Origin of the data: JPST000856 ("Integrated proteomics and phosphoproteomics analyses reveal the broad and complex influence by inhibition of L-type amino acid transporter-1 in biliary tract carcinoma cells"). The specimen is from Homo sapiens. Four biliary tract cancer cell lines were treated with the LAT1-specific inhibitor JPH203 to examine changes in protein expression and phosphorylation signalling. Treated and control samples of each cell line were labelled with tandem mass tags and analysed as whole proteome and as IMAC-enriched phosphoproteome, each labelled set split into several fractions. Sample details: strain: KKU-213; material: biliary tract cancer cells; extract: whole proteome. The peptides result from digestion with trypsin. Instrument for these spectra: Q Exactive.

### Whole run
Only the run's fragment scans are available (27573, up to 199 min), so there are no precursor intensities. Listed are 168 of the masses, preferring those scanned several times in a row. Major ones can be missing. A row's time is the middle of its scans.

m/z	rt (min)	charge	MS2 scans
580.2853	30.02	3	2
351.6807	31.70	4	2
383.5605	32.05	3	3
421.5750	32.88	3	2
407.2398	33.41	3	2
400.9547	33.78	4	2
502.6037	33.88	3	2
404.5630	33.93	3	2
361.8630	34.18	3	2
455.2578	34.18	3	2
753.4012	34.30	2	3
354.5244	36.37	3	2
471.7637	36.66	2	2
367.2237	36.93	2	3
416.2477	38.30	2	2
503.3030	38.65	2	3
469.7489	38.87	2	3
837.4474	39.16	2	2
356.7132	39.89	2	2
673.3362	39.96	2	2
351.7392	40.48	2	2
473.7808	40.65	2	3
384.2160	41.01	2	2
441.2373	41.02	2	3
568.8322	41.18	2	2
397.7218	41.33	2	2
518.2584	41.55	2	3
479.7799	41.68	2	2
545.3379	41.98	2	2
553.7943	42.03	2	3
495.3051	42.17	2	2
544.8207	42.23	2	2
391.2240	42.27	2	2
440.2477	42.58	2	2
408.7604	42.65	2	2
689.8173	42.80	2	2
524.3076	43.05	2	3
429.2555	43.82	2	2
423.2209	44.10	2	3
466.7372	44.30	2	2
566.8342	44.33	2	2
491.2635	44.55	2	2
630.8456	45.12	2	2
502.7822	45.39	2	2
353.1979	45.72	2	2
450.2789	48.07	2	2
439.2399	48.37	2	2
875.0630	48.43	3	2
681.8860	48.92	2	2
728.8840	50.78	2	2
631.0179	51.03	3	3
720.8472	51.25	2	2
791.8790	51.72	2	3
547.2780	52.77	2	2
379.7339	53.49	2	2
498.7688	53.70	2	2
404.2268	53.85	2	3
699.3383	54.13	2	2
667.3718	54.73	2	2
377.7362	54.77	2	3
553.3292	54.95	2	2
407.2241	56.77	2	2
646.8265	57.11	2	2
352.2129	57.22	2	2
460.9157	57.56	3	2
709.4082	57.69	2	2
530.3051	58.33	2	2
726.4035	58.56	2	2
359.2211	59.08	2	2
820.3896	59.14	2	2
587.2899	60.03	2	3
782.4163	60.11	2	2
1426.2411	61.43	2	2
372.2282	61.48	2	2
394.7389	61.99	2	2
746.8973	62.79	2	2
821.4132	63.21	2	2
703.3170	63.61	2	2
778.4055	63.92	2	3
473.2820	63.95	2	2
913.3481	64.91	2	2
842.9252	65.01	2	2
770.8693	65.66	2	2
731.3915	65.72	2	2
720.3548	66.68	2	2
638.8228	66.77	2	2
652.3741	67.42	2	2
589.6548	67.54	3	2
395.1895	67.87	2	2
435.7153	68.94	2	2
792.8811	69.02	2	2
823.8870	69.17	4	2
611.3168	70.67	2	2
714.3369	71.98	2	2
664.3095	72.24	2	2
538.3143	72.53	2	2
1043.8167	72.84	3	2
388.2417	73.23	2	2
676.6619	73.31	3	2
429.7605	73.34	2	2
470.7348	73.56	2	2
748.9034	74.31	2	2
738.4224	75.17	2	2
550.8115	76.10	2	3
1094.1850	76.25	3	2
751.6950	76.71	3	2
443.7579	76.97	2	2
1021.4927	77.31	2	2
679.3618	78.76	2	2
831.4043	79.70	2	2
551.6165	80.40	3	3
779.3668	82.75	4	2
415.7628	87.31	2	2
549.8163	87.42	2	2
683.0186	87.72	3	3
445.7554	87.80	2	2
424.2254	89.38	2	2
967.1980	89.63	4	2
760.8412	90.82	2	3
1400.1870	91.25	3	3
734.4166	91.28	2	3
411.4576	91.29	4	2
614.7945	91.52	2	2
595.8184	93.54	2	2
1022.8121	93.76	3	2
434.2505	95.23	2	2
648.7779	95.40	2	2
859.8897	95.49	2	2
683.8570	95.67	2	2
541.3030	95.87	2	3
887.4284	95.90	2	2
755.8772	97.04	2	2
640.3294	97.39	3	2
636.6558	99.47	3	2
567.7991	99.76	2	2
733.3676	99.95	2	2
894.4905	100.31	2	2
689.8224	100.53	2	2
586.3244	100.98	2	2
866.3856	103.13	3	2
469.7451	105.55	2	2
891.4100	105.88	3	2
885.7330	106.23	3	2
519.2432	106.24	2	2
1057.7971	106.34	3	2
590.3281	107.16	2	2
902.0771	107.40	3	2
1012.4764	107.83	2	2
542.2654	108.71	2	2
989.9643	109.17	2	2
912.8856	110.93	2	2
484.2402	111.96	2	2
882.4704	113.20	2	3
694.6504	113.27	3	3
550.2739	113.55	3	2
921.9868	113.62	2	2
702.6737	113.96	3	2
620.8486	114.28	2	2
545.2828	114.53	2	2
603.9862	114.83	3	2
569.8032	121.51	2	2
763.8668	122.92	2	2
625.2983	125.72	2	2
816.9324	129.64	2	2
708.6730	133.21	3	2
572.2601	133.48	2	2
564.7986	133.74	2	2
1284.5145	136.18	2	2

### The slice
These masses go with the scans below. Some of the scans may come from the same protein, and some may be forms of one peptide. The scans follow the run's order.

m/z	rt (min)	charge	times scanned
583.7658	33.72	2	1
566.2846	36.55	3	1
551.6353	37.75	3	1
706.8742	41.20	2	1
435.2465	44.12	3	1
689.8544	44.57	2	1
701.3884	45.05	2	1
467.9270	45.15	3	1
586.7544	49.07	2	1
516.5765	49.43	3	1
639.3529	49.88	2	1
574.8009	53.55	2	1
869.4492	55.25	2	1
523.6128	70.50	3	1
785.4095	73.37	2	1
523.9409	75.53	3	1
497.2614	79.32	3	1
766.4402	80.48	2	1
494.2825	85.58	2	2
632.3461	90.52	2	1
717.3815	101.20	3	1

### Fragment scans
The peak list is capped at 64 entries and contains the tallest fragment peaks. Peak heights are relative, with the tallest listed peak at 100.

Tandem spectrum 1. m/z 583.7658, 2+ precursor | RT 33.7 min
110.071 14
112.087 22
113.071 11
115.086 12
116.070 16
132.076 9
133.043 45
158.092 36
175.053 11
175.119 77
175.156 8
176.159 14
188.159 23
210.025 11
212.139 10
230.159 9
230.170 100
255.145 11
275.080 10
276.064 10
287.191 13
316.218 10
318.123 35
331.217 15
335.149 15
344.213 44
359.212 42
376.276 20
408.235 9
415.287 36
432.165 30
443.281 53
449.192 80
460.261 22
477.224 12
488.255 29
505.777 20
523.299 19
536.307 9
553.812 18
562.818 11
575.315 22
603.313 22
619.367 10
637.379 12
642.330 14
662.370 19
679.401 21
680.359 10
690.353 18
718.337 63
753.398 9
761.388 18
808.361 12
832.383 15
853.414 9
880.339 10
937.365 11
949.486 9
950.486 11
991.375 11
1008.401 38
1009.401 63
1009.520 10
Annotated peaks:
112.087,immonium R-17
133.043,immonium C(cam)
158.092,y1-17
175.119,y1
230.170,tag ion
287.191,b1
316.218,a2
318.123,y2-17
335.149,y2
344.213,b2
415.287,a3
432.165,y3-17
443.281,b3
449.192,y3
575.315,a4
603.313,b4
718.337,b5
832.383,b6
880.339,y7
Candidate: [+229.1629]-GGVC[+57.0215]DNC[+57.0215]R (99%)

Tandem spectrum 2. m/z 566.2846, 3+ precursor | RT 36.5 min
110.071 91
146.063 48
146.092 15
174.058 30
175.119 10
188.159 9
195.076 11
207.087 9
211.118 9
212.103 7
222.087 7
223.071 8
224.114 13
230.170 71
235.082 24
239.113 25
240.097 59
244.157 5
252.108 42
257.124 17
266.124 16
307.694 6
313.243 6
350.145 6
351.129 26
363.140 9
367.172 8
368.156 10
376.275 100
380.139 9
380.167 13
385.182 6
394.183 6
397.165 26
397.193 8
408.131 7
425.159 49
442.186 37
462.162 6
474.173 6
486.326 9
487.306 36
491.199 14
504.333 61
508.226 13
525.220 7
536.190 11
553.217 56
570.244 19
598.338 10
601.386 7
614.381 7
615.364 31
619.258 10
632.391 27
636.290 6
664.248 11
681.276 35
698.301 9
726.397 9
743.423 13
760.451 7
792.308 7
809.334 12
Annotated peaks:
110.071,immonium H
146.063,a1
174.058,b1
224.114,int. NH-28
230.170,tag ion
244.157,y2-17^2
252.108,int. NH
257.124,int. QQ
266.124,int. HQ
376.275,y1
380.167,int. NHQ
385.182,int. QQQ
394.183,int. HQQ
397.165,a3
408.131,b3-17
425.159,b3
486.326,y2-18
487.306,y2-17
504.333,y2
508.226,int. NHQQ
525.220,a4
536.190,b4-17
553.217,b4
614.381,y3-18
615.364,y3-17
632.391,y3
664.248,b5-17
681.276,b5
743.423,y4-17
760.451,y4
792.308,b6-17
809.334,b6
Candidate: [+42.0106]-MNHQQQQQQQK[+229.1629] (99%)

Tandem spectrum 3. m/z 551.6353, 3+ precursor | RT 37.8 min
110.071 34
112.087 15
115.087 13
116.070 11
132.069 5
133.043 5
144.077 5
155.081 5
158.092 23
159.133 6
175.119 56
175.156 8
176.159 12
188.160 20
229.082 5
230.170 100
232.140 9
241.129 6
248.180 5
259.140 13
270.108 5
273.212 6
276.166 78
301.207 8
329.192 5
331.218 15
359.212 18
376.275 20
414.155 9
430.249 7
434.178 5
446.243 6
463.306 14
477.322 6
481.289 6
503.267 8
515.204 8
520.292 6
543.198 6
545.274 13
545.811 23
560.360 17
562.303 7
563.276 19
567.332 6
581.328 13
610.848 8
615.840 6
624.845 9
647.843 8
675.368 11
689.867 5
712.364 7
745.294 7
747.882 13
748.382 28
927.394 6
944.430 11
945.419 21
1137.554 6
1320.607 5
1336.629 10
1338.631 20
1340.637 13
Annotated peaks:
112.087,immonium R-17
158.092,y1-17
175.119,y1
230.170,tag ion
259.140,y2-17
276.166,y2
331.218,a1
359.212,b1
446.243,b2
481.289,b5^2
503.267,b3
545.811,b6^2
563.276,y5
581.328,b7^2
615.840,b8-18^2
624.845,b8^2
647.843,y10^2
Candidate: [+229.1629]-ESGK[+229.1629]TEASETR (99%)

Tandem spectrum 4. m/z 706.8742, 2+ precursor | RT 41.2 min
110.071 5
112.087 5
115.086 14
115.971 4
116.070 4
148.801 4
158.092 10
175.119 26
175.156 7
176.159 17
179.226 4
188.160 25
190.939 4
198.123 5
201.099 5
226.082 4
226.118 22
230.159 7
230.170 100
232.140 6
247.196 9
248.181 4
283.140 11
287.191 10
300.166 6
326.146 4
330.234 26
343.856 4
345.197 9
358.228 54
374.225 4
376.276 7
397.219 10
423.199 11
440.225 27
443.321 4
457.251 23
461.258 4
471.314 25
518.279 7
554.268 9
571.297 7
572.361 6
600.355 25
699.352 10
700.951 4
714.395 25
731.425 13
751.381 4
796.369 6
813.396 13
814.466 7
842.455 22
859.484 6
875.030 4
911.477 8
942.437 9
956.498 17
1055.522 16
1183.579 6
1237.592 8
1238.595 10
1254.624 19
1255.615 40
Annotated peaks:
112.087,immonium R-17
158.092,y1-17
175.119,y1
198.123,int. PQ-28
226.118,int. PQ
230.170,tag ion
232.140,y2
283.140,int. PQG
330.234,a1
358.228,b1
440.225,y4-17
443.321,a2
457.251,y4
471.314,b2
554.268,y5-17
571.297,y5
572.361,a3
600.355,b3
699.352,y6
714.395,b4
796.369,y7-17
813.396,y7
814.466,a5
842.455,b5
942.437,y8
956.498,b6
1055.522,y9
Candidate: [+229.1629]-QLENQNPQGR (99%)

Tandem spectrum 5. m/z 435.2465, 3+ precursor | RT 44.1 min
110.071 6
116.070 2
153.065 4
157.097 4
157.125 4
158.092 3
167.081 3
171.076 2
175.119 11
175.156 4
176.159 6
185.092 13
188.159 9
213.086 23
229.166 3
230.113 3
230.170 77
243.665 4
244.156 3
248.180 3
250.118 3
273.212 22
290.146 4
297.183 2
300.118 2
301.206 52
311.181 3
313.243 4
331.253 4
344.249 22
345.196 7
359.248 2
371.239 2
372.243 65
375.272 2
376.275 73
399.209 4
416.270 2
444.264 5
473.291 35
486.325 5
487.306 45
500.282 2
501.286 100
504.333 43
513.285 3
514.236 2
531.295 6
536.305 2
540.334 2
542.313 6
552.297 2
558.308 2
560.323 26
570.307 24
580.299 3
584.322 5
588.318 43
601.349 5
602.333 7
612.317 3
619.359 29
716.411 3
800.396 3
Annotated peaks:
157.097,int. SP-28
167.081,int. SP-18
185.092,int. SP
213.086,int. PD
230.170,tag ion
244.156,y2-17^2
273.212,a1
300.118,int. SPD
301.206,b1
344.249,a2
359.248,y1-17
372.243,b2
376.275,y1
473.291,a3
486.325,y2-18
487.306,y2-17
501.286,b3
504.333,y2
560.323,a4
570.307,b4-18
588.318,b4
601.349,y3-18
602.333,y3-17
619.359,y3
716.411,y4
800.396,b6
Candidate: [+229.1629]-AAESPDQK[+229.1629] (99%)

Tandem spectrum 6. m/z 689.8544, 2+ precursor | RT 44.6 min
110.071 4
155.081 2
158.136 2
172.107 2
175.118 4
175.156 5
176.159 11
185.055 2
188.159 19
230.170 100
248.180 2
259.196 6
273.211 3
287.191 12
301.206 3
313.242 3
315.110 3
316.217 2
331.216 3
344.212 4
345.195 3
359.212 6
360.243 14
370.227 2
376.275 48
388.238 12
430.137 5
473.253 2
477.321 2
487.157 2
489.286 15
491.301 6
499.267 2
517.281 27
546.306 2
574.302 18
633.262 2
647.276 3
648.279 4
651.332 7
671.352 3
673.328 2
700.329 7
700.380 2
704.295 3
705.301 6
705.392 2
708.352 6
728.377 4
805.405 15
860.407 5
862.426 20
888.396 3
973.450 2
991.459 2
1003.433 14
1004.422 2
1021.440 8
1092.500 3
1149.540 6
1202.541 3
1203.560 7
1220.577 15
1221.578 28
Annotated peaks:
155.081,int. GP
230.170,tag ion
259.196,a1
287.191,b1
315.110,int. PGC[+57.0215]
360.243,a2
370.227,b2-18
376.275,y1
388.238,b2
430.137,int. PGC[+57.0215]D
489.286,a3
491.301,y2
499.267,b3-18
517.281,b3
546.306,a4
574.302,b4
651.332,y3
671.352,b5
700.380,a6
708.352,y4
728.377,b6
805.405,y5
862.426,y6
973.450,y7-18
1003.433,b8
Candidate: [+229.1629]-GTEGPGC[+57.0215]DK[+229.1629] (99%)

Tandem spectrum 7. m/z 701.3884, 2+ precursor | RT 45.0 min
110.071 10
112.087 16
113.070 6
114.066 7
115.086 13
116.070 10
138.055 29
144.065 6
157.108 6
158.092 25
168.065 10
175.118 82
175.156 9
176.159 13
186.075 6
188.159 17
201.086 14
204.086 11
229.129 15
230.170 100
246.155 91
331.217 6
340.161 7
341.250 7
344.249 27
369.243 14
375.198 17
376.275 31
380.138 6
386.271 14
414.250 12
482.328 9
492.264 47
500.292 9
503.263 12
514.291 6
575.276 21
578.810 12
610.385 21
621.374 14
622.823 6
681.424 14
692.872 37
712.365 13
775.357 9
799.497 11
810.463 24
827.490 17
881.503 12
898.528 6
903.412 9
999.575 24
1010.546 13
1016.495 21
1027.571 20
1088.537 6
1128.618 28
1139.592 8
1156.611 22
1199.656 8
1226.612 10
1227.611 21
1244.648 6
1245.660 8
Annotated peaks:
112.087,immonium R-17
157.108,y1-18
158.092,y1-17
175.118,y1
201.086,int. AE
229.129,y2-17
230.170,tag ion
246.155,y2
375.198,y3
386.271,b1
414.250,b5^2
482.328,b2-17
514.291,b7^2
575.276,y5
578.810,b8^2
610.385,b3-17
681.424,b4-17
692.872,prec-17^2
775.357,y7
799.497,a5
810.463,b5-17
827.490,b5
881.503,b6-17
898.528,b6
903.412,y8
999.575,a7
1010.546,b7-17
1016.495,y9
1027.571,b7
1128.618,a8
1139.592,b8-17
1156.611,b8
Candidate: [+229.1629]-RLQAEAEEAR (99%)

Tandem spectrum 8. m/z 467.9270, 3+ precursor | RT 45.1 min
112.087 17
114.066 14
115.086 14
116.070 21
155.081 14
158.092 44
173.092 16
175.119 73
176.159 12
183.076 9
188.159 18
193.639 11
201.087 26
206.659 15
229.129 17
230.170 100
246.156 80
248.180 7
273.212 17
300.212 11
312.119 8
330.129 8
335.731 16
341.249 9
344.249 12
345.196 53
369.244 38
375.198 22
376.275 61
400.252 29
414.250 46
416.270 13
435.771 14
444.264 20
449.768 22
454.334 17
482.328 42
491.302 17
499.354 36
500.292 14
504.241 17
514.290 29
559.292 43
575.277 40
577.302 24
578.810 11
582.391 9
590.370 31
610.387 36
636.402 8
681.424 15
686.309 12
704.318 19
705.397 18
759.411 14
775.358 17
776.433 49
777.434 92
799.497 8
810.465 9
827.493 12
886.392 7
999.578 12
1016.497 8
The same neutral mass as scan 7, at another charge and at about the same time. The peaks in common include that scan's b7^2, b8^2, y1, y2, y3, y5, y7 and y9.
Annotated peaks:
112.087,immonium R-17
158.092,y1-17
175.119,y1
193.639,b1^2
229.129,y2-17
230.170,tag ion
246.156,y2
312.119,int. EAE-18
330.129,int. EAE
375.198,y3
414.250,b5^2
449.768,b6^2
482.328,b2-17
499.354,b2
504.241,y4
514.290,b7^2
575.277,y5
578.810,b8^2
610.387,b3-17
681.424,b4-17
686.309,y6-18
704.318,y6
775.358,y7
799.497,a5
810.465,b5-17
827.493,b5
886.392,y8-17
1016.497,y9
Candidate: [+229.1629]-RLQAEAEEAR (99%)

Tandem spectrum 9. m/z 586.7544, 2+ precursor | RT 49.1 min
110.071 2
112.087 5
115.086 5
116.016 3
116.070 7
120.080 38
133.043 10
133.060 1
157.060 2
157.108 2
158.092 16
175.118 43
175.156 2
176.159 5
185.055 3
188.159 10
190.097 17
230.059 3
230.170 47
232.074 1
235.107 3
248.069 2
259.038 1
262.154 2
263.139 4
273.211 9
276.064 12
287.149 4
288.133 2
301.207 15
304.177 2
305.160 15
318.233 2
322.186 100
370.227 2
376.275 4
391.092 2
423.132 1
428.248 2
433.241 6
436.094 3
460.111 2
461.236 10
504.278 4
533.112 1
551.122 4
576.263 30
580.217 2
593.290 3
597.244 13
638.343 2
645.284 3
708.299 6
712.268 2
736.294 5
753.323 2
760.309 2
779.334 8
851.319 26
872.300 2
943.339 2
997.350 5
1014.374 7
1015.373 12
Annotated peaks:
112.087,immonium R-17
120.080,immonium F
133.043,immonium C(cam)
157.108,y1-18
158.092,y1-17
175.118,y1
230.170,tag ion
248.069,int. C[+57.0215]D-28
273.211,a1
276.064,int. C[+57.0215]D
301.207,b1
304.177,y2-18
305.160,y2-17
322.186,y2
391.092,int. DC[+57.0215]D
423.132,int. C[+57.0215]DF
433.241,a2
436.094,int. C[+57.0215]DC[+57.0215]
461.236,b2
551.122,int. C[+57.0215]DC[+57.0215]D
576.263,b3
580.217,y4-17
597.244,y4
708.299,a4
712.268,y5
736.294,b4
851.319,b5
872.300,y6
Candidate: [+229.1629]-AC[+57.0215]DC[+57.0215]DFR (99%)

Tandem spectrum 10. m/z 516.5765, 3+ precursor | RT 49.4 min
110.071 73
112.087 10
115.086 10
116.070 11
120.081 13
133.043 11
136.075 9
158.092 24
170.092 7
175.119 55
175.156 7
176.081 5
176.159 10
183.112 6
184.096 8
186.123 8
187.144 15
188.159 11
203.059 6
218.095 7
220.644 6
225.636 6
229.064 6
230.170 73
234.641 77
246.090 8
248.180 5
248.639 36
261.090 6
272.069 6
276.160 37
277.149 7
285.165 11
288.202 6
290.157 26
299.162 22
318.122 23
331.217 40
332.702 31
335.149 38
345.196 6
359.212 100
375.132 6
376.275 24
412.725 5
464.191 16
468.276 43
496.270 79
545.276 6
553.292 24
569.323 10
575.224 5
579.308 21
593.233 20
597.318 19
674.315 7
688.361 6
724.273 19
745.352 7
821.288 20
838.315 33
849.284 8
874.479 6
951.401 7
Annotated peaks:
110.071,immonium H
112.087,immonium R-17
133.043,immonium C(cam)
158.092,y1-17
175.119,y1
218.095,int. NM-28
230.170,tag ion
246.090,int. NM
248.639,b2^2
261.090,int. ME
290.157,b3-18^2
299.162,b3^2
318.122,y2-17
331.217,a1
335.149,y2
359.212,b1
375.132,int. NME
412.725,b5^2
464.191,y3
468.276,a2
496.270,b2
569.323,a3
575.224,y4-18
579.308,b3-18
593.233,y4
597.318,b3
724.273,y5
821.288,y6-17
838.315,y6
951.401,y7
Candidate: [+229.1629]-EHTINMEEC[+57.0215]R (99%)

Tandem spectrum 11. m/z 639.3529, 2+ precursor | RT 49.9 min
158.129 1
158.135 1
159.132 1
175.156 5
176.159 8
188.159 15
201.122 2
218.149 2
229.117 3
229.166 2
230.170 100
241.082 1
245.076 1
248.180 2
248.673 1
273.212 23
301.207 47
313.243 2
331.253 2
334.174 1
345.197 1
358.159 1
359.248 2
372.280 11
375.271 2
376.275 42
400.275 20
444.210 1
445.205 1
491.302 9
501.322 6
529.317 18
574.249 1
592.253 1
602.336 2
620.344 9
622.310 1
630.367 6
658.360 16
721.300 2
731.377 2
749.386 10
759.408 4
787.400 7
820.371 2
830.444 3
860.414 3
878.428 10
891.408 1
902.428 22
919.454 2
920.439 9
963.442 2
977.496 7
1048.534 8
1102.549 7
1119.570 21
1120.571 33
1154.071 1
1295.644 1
Annotated peaks:
201.122,int. VE-28
229.117,int. VE
230.170,tag ion
245.076,int. ED
273.212,a1
301.207,b1
358.159,int. VEE
359.248,y1-17
372.280,a2
376.275,y1
400.275,b2
491.302,y2
501.322,a3
529.317,b3
602.336,y3-18
620.344,y3
630.367,a4
658.360,b4
731.377,y4-18
749.386,y4
759.408,a5
787.400,b5
860.414,y5-18
878.428,y5
902.428,b6
977.496,y6
Candidate: [+229.1629]-AVEEEDK[+229.1629] (99%)

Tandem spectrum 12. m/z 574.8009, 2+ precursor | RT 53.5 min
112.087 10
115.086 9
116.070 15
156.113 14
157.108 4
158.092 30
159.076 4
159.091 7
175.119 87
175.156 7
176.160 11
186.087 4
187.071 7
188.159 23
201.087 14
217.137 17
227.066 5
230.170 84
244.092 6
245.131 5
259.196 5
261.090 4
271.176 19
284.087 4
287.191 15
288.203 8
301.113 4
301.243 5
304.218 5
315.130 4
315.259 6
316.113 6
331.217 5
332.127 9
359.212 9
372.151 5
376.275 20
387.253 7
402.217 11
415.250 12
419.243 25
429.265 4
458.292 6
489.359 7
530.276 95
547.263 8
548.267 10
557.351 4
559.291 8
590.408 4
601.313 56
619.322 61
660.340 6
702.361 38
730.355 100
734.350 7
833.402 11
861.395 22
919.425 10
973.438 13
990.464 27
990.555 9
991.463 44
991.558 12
Annotated peaks:
112.087,immonium R-17
157.108,y1-18
158.092,y1-17
159.076,int. DA-28
175.119,y1
187.071,int. DA
201.087,int. AE
217.137,int. ML-28
230.170,tag ion
244.092,int. QD
245.131,int. ML
259.196,a1
261.090,int. EM
271.176,y2-17
287.191,b1
288.203,y2
315.130,int. QDA
316.113,int. DAE
332.127,int. AEM
387.253,a2
402.217,y3-17
415.250,b2
419.243,y3
530.276,b3
601.313,b4
619.322,y5
702.361,a5
730.355,b5
734.350,y6
833.402,a6
861.395,b6
Candidate: [+229.1629]-GQDAEMLR (99%)

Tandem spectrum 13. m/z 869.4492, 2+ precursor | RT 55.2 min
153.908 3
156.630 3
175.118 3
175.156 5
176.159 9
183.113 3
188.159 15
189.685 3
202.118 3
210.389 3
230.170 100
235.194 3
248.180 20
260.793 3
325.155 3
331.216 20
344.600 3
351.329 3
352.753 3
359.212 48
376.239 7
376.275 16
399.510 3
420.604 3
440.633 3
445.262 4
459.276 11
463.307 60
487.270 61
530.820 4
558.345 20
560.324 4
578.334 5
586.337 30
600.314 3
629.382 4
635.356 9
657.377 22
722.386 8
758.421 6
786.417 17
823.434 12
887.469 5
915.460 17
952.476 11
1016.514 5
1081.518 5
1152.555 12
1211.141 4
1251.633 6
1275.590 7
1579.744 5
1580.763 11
Annotated peaks:
230.170,tag ion
331.216,a1
359.212,b1
376.275,y1
459.276,a2
463.307,y2
487.270,b2
558.345,a3
560.324,y3-18
578.334,y3
586.337,b3
629.382,a4
635.356,y4
657.377,b4
722.386,y5
758.421,a5
786.417,b5
823.434,y6
887.469,a6
915.460,b6
952.476,y7
1016.514,b7
1081.518,y8
1152.555,y9
1251.633,y10
1275.590,b10
Candidate: [+229.1629]-EQVAEETSGDSK[+229.1629] (99%)

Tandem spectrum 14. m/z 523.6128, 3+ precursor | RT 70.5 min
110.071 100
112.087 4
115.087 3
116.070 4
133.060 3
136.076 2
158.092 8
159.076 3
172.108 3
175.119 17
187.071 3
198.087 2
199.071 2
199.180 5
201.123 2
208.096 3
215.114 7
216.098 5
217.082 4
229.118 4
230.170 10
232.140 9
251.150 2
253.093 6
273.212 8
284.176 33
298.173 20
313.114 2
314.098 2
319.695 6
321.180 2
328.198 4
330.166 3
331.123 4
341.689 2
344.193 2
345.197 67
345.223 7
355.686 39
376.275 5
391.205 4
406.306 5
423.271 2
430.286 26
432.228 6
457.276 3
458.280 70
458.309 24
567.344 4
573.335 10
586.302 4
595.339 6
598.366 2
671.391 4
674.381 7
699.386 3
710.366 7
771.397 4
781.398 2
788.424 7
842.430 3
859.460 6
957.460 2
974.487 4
Annotated peaks:
110.071,immonium H
112.087,immonium R-17
158.092,y1-17
159.076,int. DA-28
175.119,y1
187.071,int. DA
198.087,int. NT-18
199.071,int. TD-18
201.123,int. DL-28
215.114,y2-17
216.098,int. NT
217.082,int. TD
229.118,int. DL
230.170,tag ion
232.140,y2
251.150,int. LH
253.093,int. HD
298.173,b3^2
313.114,int. NTD-18
328.198,y3-17
330.166,int. TDL
331.123,int. NTD
345.197,b1
345.223,y3
355.686,b4^2
391.205,b5^2
430.286,a2
458.280,b2
458.309,y4
567.344,a3
573.335,y5
595.339,b3
674.381,y6
710.366,b4
771.397,y7-17
781.398,b5
788.424,y7
842.430,y8-17
859.460,y8
957.460,y9-17
974.487,y9
Candidate: [+229.1629]-DLHDANTDLIGR (99%)

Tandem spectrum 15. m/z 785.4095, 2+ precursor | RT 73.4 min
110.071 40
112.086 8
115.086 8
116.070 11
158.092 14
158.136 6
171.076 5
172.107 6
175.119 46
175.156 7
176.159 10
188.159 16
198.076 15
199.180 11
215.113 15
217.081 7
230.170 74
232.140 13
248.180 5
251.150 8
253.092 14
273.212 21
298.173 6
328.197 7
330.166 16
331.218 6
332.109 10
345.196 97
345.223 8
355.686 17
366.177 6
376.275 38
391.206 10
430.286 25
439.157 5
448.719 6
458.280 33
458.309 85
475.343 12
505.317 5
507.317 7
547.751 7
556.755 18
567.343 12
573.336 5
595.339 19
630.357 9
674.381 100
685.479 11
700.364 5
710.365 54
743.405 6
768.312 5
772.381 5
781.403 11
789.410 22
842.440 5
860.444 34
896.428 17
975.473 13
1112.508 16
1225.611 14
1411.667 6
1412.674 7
Compared with scan 14, the neutral mass is about 0.99 Da heavier. Recurring here: scan 14's b4, b5, y1, y2, y3, y4, y5 and y6. Moved by the same mass: scan 14's y7 to 789.410, y8 to 860.444, y9 to 975.473.
Annotated peaks:
110.071,immonium H
112.086,immonium R-17
158.092,y1-17
175.119,y1
215.113,y2-17
217.081,int. N[+0.9840]T
230.170,tag ion
232.140,y2
251.150,int. LH
253.092,int. HD
328.197,y3-17
330.166,int. TDL
332.109,int. N[+0.9840]TD
345.196,b1
345.223,y3
366.177,int. LHD
430.286,a2
439.157,int. HDAN[+0.9840]
448.719,b6^2
458.280,b2
458.309,y4
547.751,b8-18^2
556.755,b8^2
567.343,a3
573.336,y5
595.339,b3
674.381,y6
710.365,b4
772.381,y7-17
781.403,b5
789.410,y7
842.440,y8-18
860.444,y8
896.428,b6
975.473,y9
1112.508,b8
Candidate: [+229.1629]-DLHDAN[+0.9840]TDLIGR (99%)

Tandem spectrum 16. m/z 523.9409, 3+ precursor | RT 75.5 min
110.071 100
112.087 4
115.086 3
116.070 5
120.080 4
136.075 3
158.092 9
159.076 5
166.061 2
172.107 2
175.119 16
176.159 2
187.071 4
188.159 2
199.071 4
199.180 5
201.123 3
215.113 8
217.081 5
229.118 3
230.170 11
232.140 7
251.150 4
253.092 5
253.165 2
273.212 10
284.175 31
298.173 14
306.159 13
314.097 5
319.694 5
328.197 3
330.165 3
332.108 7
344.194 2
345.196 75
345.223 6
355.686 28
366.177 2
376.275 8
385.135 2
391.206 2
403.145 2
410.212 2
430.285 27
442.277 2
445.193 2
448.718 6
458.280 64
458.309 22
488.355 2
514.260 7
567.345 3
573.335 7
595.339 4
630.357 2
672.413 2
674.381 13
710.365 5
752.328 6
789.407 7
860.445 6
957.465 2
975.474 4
The same neutral mass as scan 15, at another charge, but 2 min later. Recurring here: that scan's y2, y3, y4, y5, y6, y7, y8 and y9.
Annotated peaks:
110.071,immonium H
112.087,immonium R-17
158.092,y1-17
159.076,int. DA-28
175.119,y1
187.071,int. DA
199.071,int. N[+0.9840]T-18
201.123,int. DL-28
215.113,y2-17
217.081,int. N[+0.9840]T
229.118,int. DL
230.170,tag ion
232.140,y2
251.150,int. LH
253.092,int. HD
298.173,b3^2
314.097,int. N[+0.9840]TD-18
328.197,y3-17
330.165,int. TDL
332.108,int. N[+0.9840]TD
345.196,b1
345.223,y3
355.686,b4^2
366.177,int. LHD
391.206,b5^2
403.145,int. DAN[+0.9840]T
430.285,a2
445.193,int. N[+0.9840]TDL
448.718,b6^2
458.280,b2
458.309,y4
567.345,a3
573.335,y5
595.339,b3
674.381,y6
710.365,b4
789.407,y7
860.445,y8
957.465,y9-18
975.474,y9
Candidate: [+229.1629]-DLHDAN[+0.9840]TDLIGR (99%)

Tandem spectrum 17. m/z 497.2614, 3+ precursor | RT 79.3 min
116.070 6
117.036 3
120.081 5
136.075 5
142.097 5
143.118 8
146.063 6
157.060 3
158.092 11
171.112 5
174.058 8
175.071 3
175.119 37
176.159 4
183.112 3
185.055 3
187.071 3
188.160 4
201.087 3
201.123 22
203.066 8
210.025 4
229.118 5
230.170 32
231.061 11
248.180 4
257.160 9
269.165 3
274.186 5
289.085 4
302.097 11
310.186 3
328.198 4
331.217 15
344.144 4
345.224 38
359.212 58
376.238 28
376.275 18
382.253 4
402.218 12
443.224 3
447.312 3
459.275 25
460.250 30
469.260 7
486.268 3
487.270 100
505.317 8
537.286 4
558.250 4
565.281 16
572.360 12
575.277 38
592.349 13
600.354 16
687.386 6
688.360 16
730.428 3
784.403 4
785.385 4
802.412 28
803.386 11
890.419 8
Annotated peaks:
143.118,int. AV-28
158.092,y1-17
171.112,int. AV
175.071,int. SD-28
175.119,y1
183.112,int. IS-18
185.055,int. SD-18
187.071,int. DA
201.123,int. IS
203.066,int. SD
229.118,int. DI
230.170,tag ion
231.061,int. DD
257.160,y2-17
274.186,y2
302.097,int. DDA
328.198,y3-17
331.217,a1
344.144,int. DID
345.224,y3
359.212,b1
443.224,y4-17
459.275,a2
460.250,y4
469.260,b2-18
487.270,b2
558.250,y5-17
572.360,a3
575.277,y5
600.354,b3
687.386,b4
688.360,y6
784.403,b5-18
785.385,b5-17
802.412,b5
803.386,y7
890.419,y8
Candidate: [+229.1629]-EQISDIDDAVR (99%)

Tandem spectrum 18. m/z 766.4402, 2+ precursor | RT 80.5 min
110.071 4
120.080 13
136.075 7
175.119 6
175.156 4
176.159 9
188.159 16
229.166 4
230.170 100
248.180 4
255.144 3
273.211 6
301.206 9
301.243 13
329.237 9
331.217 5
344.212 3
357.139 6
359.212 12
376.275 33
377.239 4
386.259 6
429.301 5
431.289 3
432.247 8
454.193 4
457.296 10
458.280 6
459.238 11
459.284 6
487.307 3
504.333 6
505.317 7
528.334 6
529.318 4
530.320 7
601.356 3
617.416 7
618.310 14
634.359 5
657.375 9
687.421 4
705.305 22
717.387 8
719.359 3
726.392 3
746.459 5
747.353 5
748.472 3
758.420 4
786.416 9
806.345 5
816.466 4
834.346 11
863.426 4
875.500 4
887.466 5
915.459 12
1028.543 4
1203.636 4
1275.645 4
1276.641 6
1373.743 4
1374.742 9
Annotated peaks:
230.170,tag ion
301.243,a1
329.237,b1
376.275,y1
386.259,b2
429.301,a3
457.296,b3
487.307,y2-17
504.333,y2
528.334,b4
617.416,y3
657.375,b5
746.459,y4
758.420,a6
786.416,b6
875.500,y5
887.466,a7
915.459,b7
1028.543,b8
1203.636,y9
Candidate: [+229.1629]-VGAAEEELQK[+229.1629] (99%)

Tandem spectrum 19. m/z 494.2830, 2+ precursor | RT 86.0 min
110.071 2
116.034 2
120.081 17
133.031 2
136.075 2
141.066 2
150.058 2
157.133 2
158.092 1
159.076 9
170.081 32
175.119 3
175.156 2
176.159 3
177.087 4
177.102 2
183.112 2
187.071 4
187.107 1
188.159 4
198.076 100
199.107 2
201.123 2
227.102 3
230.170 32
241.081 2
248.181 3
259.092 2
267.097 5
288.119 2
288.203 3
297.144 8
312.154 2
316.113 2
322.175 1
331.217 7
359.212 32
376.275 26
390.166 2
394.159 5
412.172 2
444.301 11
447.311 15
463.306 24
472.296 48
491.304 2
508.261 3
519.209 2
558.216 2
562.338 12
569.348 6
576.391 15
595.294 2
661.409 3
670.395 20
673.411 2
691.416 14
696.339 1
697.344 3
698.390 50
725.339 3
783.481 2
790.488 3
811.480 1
Annotated peaks:
159.076,y2-18
177.087,y2
230.170,tag ion
331.217,a1
359.212,b1
444.301,a2
472.296,b2
569.348,b3
670.395,a4
698.390,b4
783.481,a5
811.480,b5
Candidate: [+229.1629]-EIPEIAS (60%)

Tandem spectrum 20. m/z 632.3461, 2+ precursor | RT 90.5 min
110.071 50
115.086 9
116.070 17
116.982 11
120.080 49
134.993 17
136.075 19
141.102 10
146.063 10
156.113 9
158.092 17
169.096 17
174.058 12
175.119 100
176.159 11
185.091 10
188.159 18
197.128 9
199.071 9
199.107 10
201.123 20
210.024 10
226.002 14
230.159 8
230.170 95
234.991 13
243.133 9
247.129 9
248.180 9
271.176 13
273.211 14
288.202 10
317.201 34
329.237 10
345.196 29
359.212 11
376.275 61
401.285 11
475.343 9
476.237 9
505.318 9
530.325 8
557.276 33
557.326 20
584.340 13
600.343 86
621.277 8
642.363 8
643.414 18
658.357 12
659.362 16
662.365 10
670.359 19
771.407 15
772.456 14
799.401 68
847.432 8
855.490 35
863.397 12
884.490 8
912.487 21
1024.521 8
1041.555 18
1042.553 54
Annotated peaks:
158.092,y1-17
175.119,y1
230.170,tag ion
271.176,y2-17
288.202,y2
317.201,a1
345.196,b1
401.285,y3
530.325,y4
557.276,b3-64
600.343,prec-64^2
621.277,b3
643.414,y5
670.359,b4-64
772.456,y6
799.401,b5-64
855.490,y7-64
863.397,b5
912.487,b6-64
Candidate: [+229.1629]-DM[+15.9949]ELELLR (99%)

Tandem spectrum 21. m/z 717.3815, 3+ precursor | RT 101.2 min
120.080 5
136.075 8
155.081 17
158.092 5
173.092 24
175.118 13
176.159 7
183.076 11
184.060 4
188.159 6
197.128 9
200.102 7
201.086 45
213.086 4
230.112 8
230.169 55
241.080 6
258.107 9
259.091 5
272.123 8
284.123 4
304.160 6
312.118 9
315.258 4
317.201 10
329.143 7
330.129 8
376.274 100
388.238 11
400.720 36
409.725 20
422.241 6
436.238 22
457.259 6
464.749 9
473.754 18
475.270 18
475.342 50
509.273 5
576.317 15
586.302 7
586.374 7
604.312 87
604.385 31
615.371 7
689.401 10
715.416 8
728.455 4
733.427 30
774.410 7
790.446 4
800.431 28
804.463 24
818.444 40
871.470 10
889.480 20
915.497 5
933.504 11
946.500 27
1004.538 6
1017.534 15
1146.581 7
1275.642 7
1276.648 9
Annotated peaks:
155.081,int. TA-18
173.092,int. TA
183.076,int. AE-18
200.102,int. AGA
201.086,int. AE
230.112,int. TAG
230.169,tag ion
241.080,int. EE-18
258.107,int. GAE
259.091,int. EE
272.123,int. AEA
312.118,int. EAE-18
317.201,b1
329.143,int. AGAE
330.129,int. EAE
376.274,y1
388.238,b2
457.259,b3-18
475.270,b3
475.342,y2
576.317,a4
586.302,b4-18
586.374,y3-18
604.312,b4
604.385,y3
715.416,y4-18
733.427,y4
790.446,a6
800.431,b6-18
804.463,y5
818.444,b6
871.470,b7-18
889.480,b7
915.497,y6-18
933.504,y6
946.500,b8
1004.538,y7
1017.534,b9
1146.581,b10
Candidate: [+229.1629]-SASELTAGAEAEAEEVK[+229.1629] (99%)

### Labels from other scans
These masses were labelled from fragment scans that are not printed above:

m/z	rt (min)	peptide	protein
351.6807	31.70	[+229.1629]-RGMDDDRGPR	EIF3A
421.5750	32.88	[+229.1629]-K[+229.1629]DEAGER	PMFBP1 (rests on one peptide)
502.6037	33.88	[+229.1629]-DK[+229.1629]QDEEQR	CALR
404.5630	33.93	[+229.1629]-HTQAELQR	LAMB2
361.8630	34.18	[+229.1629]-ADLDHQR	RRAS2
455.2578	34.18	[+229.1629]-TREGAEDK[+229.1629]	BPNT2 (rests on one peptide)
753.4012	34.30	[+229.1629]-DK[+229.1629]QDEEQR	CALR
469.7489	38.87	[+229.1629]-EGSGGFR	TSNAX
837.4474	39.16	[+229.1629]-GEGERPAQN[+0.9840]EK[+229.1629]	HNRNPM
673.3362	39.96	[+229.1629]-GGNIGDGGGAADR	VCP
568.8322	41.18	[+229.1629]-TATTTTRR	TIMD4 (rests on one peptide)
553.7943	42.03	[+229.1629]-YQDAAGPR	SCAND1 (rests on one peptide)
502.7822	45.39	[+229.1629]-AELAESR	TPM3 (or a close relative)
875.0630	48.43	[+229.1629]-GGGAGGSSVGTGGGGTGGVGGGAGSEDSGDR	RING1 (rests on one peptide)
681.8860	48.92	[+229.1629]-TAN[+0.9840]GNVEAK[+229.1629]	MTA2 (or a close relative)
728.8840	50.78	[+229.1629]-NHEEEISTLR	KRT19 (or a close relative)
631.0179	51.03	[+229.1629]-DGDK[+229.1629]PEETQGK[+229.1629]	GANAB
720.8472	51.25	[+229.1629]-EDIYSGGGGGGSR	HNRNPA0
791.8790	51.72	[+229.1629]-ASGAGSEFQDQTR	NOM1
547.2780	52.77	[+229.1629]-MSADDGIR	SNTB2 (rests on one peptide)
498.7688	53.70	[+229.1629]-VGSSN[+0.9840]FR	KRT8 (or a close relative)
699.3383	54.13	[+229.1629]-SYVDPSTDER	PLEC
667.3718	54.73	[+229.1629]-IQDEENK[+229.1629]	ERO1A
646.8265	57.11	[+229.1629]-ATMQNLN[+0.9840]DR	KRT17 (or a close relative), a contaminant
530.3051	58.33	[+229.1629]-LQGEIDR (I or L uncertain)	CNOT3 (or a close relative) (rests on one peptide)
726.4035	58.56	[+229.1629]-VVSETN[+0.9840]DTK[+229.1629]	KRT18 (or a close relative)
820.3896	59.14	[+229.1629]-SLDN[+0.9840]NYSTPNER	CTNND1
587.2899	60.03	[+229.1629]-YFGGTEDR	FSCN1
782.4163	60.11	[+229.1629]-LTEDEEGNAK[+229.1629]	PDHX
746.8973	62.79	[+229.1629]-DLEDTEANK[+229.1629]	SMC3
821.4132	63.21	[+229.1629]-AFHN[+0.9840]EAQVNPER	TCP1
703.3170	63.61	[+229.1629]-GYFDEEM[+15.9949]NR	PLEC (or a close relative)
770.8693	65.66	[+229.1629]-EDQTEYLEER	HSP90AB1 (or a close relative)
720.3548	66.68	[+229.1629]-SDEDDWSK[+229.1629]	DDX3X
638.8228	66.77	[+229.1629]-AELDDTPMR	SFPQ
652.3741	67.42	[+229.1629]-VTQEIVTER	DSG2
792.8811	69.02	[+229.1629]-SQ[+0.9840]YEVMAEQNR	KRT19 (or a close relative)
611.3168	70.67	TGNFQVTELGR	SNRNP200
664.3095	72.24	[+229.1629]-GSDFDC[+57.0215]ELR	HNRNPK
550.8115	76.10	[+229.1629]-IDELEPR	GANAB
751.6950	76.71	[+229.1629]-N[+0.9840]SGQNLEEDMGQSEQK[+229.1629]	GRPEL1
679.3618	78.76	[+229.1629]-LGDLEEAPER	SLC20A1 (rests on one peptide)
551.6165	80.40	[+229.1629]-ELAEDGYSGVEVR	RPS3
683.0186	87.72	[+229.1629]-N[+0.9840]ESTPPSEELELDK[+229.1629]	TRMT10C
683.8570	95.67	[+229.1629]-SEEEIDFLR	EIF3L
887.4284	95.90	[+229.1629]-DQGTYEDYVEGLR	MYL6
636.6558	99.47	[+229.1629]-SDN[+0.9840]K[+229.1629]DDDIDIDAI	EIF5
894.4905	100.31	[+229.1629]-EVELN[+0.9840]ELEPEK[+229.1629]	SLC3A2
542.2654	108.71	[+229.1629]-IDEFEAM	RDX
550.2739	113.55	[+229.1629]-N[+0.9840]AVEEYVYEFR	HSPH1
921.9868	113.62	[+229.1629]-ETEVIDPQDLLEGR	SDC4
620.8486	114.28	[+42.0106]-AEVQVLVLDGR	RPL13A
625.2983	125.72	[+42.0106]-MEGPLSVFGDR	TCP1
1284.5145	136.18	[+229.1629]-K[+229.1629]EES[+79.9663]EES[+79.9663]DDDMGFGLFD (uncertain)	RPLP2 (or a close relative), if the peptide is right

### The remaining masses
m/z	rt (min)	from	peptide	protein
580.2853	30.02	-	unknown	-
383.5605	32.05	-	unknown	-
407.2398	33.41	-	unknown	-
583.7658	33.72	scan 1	[+229.1629]-GGVC[+57.0215]DNC[+57.0215]R	LAMB3
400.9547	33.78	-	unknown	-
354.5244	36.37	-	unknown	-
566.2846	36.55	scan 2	[+42.0106]-MNHQQQQQQQK[+229.1629]	USP7
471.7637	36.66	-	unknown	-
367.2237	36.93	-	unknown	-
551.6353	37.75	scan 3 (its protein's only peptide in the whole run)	[+229.1629]-ESGK[+229.1629]TEASETR	KNOP1 (rests on one peptide)
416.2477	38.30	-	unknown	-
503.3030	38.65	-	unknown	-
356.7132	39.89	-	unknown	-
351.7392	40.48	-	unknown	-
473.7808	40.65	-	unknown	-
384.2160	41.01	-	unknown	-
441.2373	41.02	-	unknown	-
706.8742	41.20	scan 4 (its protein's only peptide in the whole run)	[+229.1629]-QLENQNPQGR	URB2 (rests on one peptide)
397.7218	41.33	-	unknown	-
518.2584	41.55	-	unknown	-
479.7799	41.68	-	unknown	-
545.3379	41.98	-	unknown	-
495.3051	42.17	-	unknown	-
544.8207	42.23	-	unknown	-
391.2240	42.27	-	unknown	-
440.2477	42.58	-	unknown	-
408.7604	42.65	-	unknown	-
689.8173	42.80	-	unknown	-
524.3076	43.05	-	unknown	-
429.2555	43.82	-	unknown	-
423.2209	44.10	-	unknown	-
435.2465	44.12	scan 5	[+229.1629]-AAESPDQK[+229.1629]	SLC16A1
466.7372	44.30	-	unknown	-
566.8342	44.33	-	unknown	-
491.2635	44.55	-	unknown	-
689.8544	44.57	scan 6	[+229.1629]-GTEGPGC[+57.0215]DK[+229.1629]	LAMB3
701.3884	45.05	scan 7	[+229.1629]-RLQAEAEEAR	LAMB3
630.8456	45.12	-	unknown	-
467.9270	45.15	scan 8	[+229.1629]-RLQAEAEEAR	LAMB3
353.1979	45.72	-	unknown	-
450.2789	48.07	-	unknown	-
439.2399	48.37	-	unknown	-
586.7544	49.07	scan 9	[+229.1629]-AC[+57.0215]DC[+57.0215]DFR	LAMB3
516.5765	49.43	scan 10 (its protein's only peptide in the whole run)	[+229.1629]-EHTINMEEC[+57.0215]R	IFI35 (rests on one peptide)
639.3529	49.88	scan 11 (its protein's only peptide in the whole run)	[+229.1629]-AVEEEDK[+229.1629]	PSMD14 (rests on one peptide)
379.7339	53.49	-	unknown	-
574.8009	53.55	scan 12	[+229.1629]-GQDAEMLR	TSPYL1
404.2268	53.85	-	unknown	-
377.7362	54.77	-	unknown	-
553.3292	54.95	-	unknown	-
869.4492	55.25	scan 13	[+229.1629]-EQVAEETSGDSK[+229.1629]	RFC1
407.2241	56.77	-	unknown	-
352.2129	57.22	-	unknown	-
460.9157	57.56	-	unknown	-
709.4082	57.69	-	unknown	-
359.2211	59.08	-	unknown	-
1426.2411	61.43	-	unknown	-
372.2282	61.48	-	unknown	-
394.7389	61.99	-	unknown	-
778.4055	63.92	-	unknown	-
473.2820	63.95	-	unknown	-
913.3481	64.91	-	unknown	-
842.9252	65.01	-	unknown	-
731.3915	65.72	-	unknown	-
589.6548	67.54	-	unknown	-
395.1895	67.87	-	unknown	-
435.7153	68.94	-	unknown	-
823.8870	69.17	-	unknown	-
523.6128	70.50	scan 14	[+229.1629]-DLHDANTDLIGR	SLC16A1
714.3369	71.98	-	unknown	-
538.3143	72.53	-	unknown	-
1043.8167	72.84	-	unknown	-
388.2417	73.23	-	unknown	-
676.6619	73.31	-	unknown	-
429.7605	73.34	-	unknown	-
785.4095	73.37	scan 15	[+229.1629]-DLHDAN[+0.9840]TDLIGR	SLC16A1
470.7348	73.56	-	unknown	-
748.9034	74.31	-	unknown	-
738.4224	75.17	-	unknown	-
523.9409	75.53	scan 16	[+229.1629]-DLHDAN[+0.9840]TDLIGR	SLC16A1
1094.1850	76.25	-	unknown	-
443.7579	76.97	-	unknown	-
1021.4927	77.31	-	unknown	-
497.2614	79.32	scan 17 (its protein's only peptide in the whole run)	[+229.1629]-EQISDIDDAVR	SUB1 (rests on one peptide)
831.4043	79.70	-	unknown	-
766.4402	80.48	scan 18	[+229.1629]-VGAAEEELQK[+229.1629]	RRBP1
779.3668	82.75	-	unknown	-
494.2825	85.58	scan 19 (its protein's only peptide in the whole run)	[+229.1629]-EIPEIAS (uncertain)	FAIM, if the peptide is right (rests on one peptide)
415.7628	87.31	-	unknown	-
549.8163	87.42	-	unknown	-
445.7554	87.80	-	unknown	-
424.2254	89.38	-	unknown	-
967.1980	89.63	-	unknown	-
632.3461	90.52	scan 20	[+229.1629]-DM[+15.9949]ELELLR	LAMB3
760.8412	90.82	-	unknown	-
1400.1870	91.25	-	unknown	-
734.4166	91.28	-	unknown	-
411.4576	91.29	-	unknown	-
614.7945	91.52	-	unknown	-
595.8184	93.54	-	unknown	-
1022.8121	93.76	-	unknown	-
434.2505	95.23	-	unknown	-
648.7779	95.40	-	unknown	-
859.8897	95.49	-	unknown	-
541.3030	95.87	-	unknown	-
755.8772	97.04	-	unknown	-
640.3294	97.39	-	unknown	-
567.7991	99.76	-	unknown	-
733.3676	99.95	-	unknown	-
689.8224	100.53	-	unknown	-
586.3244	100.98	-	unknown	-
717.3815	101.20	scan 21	[+229.1629]-SASELTAGAEAEAEEVK[+229.1629]	TSPYL1
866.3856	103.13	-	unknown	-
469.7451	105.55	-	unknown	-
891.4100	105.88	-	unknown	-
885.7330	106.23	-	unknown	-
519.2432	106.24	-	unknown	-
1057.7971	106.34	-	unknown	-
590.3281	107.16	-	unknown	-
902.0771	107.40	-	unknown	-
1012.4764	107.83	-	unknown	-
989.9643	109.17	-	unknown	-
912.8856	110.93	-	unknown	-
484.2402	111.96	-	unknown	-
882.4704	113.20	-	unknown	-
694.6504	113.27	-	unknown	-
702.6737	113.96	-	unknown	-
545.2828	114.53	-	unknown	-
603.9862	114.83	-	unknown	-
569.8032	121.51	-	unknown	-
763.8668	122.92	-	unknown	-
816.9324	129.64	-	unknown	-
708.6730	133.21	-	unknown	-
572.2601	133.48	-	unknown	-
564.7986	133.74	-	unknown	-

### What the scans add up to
- Scans 1, 6, 7, 8, 9 and 20: 5 peptides of Laminin subunit beta-3 (LAMB3, Q13751). These scans cover residues 340-347, 533-548, 961-970 and 1128-1135 of its 1172 residues.
- Scans 5, 14, 15 and 16: 2 peptides of Monocarboxylate transporter 1 (SLC16A1, P53985). These scans cover residues 225-236 and 480-487 of its 500 residues.
- Scans 12 and 21: 2 peptides of Testis-specific Y-encoded-like protein 1 (TSPYL1, Q9H0U9). These scans cover residues 140-156 and 295-302 of its 437 residues.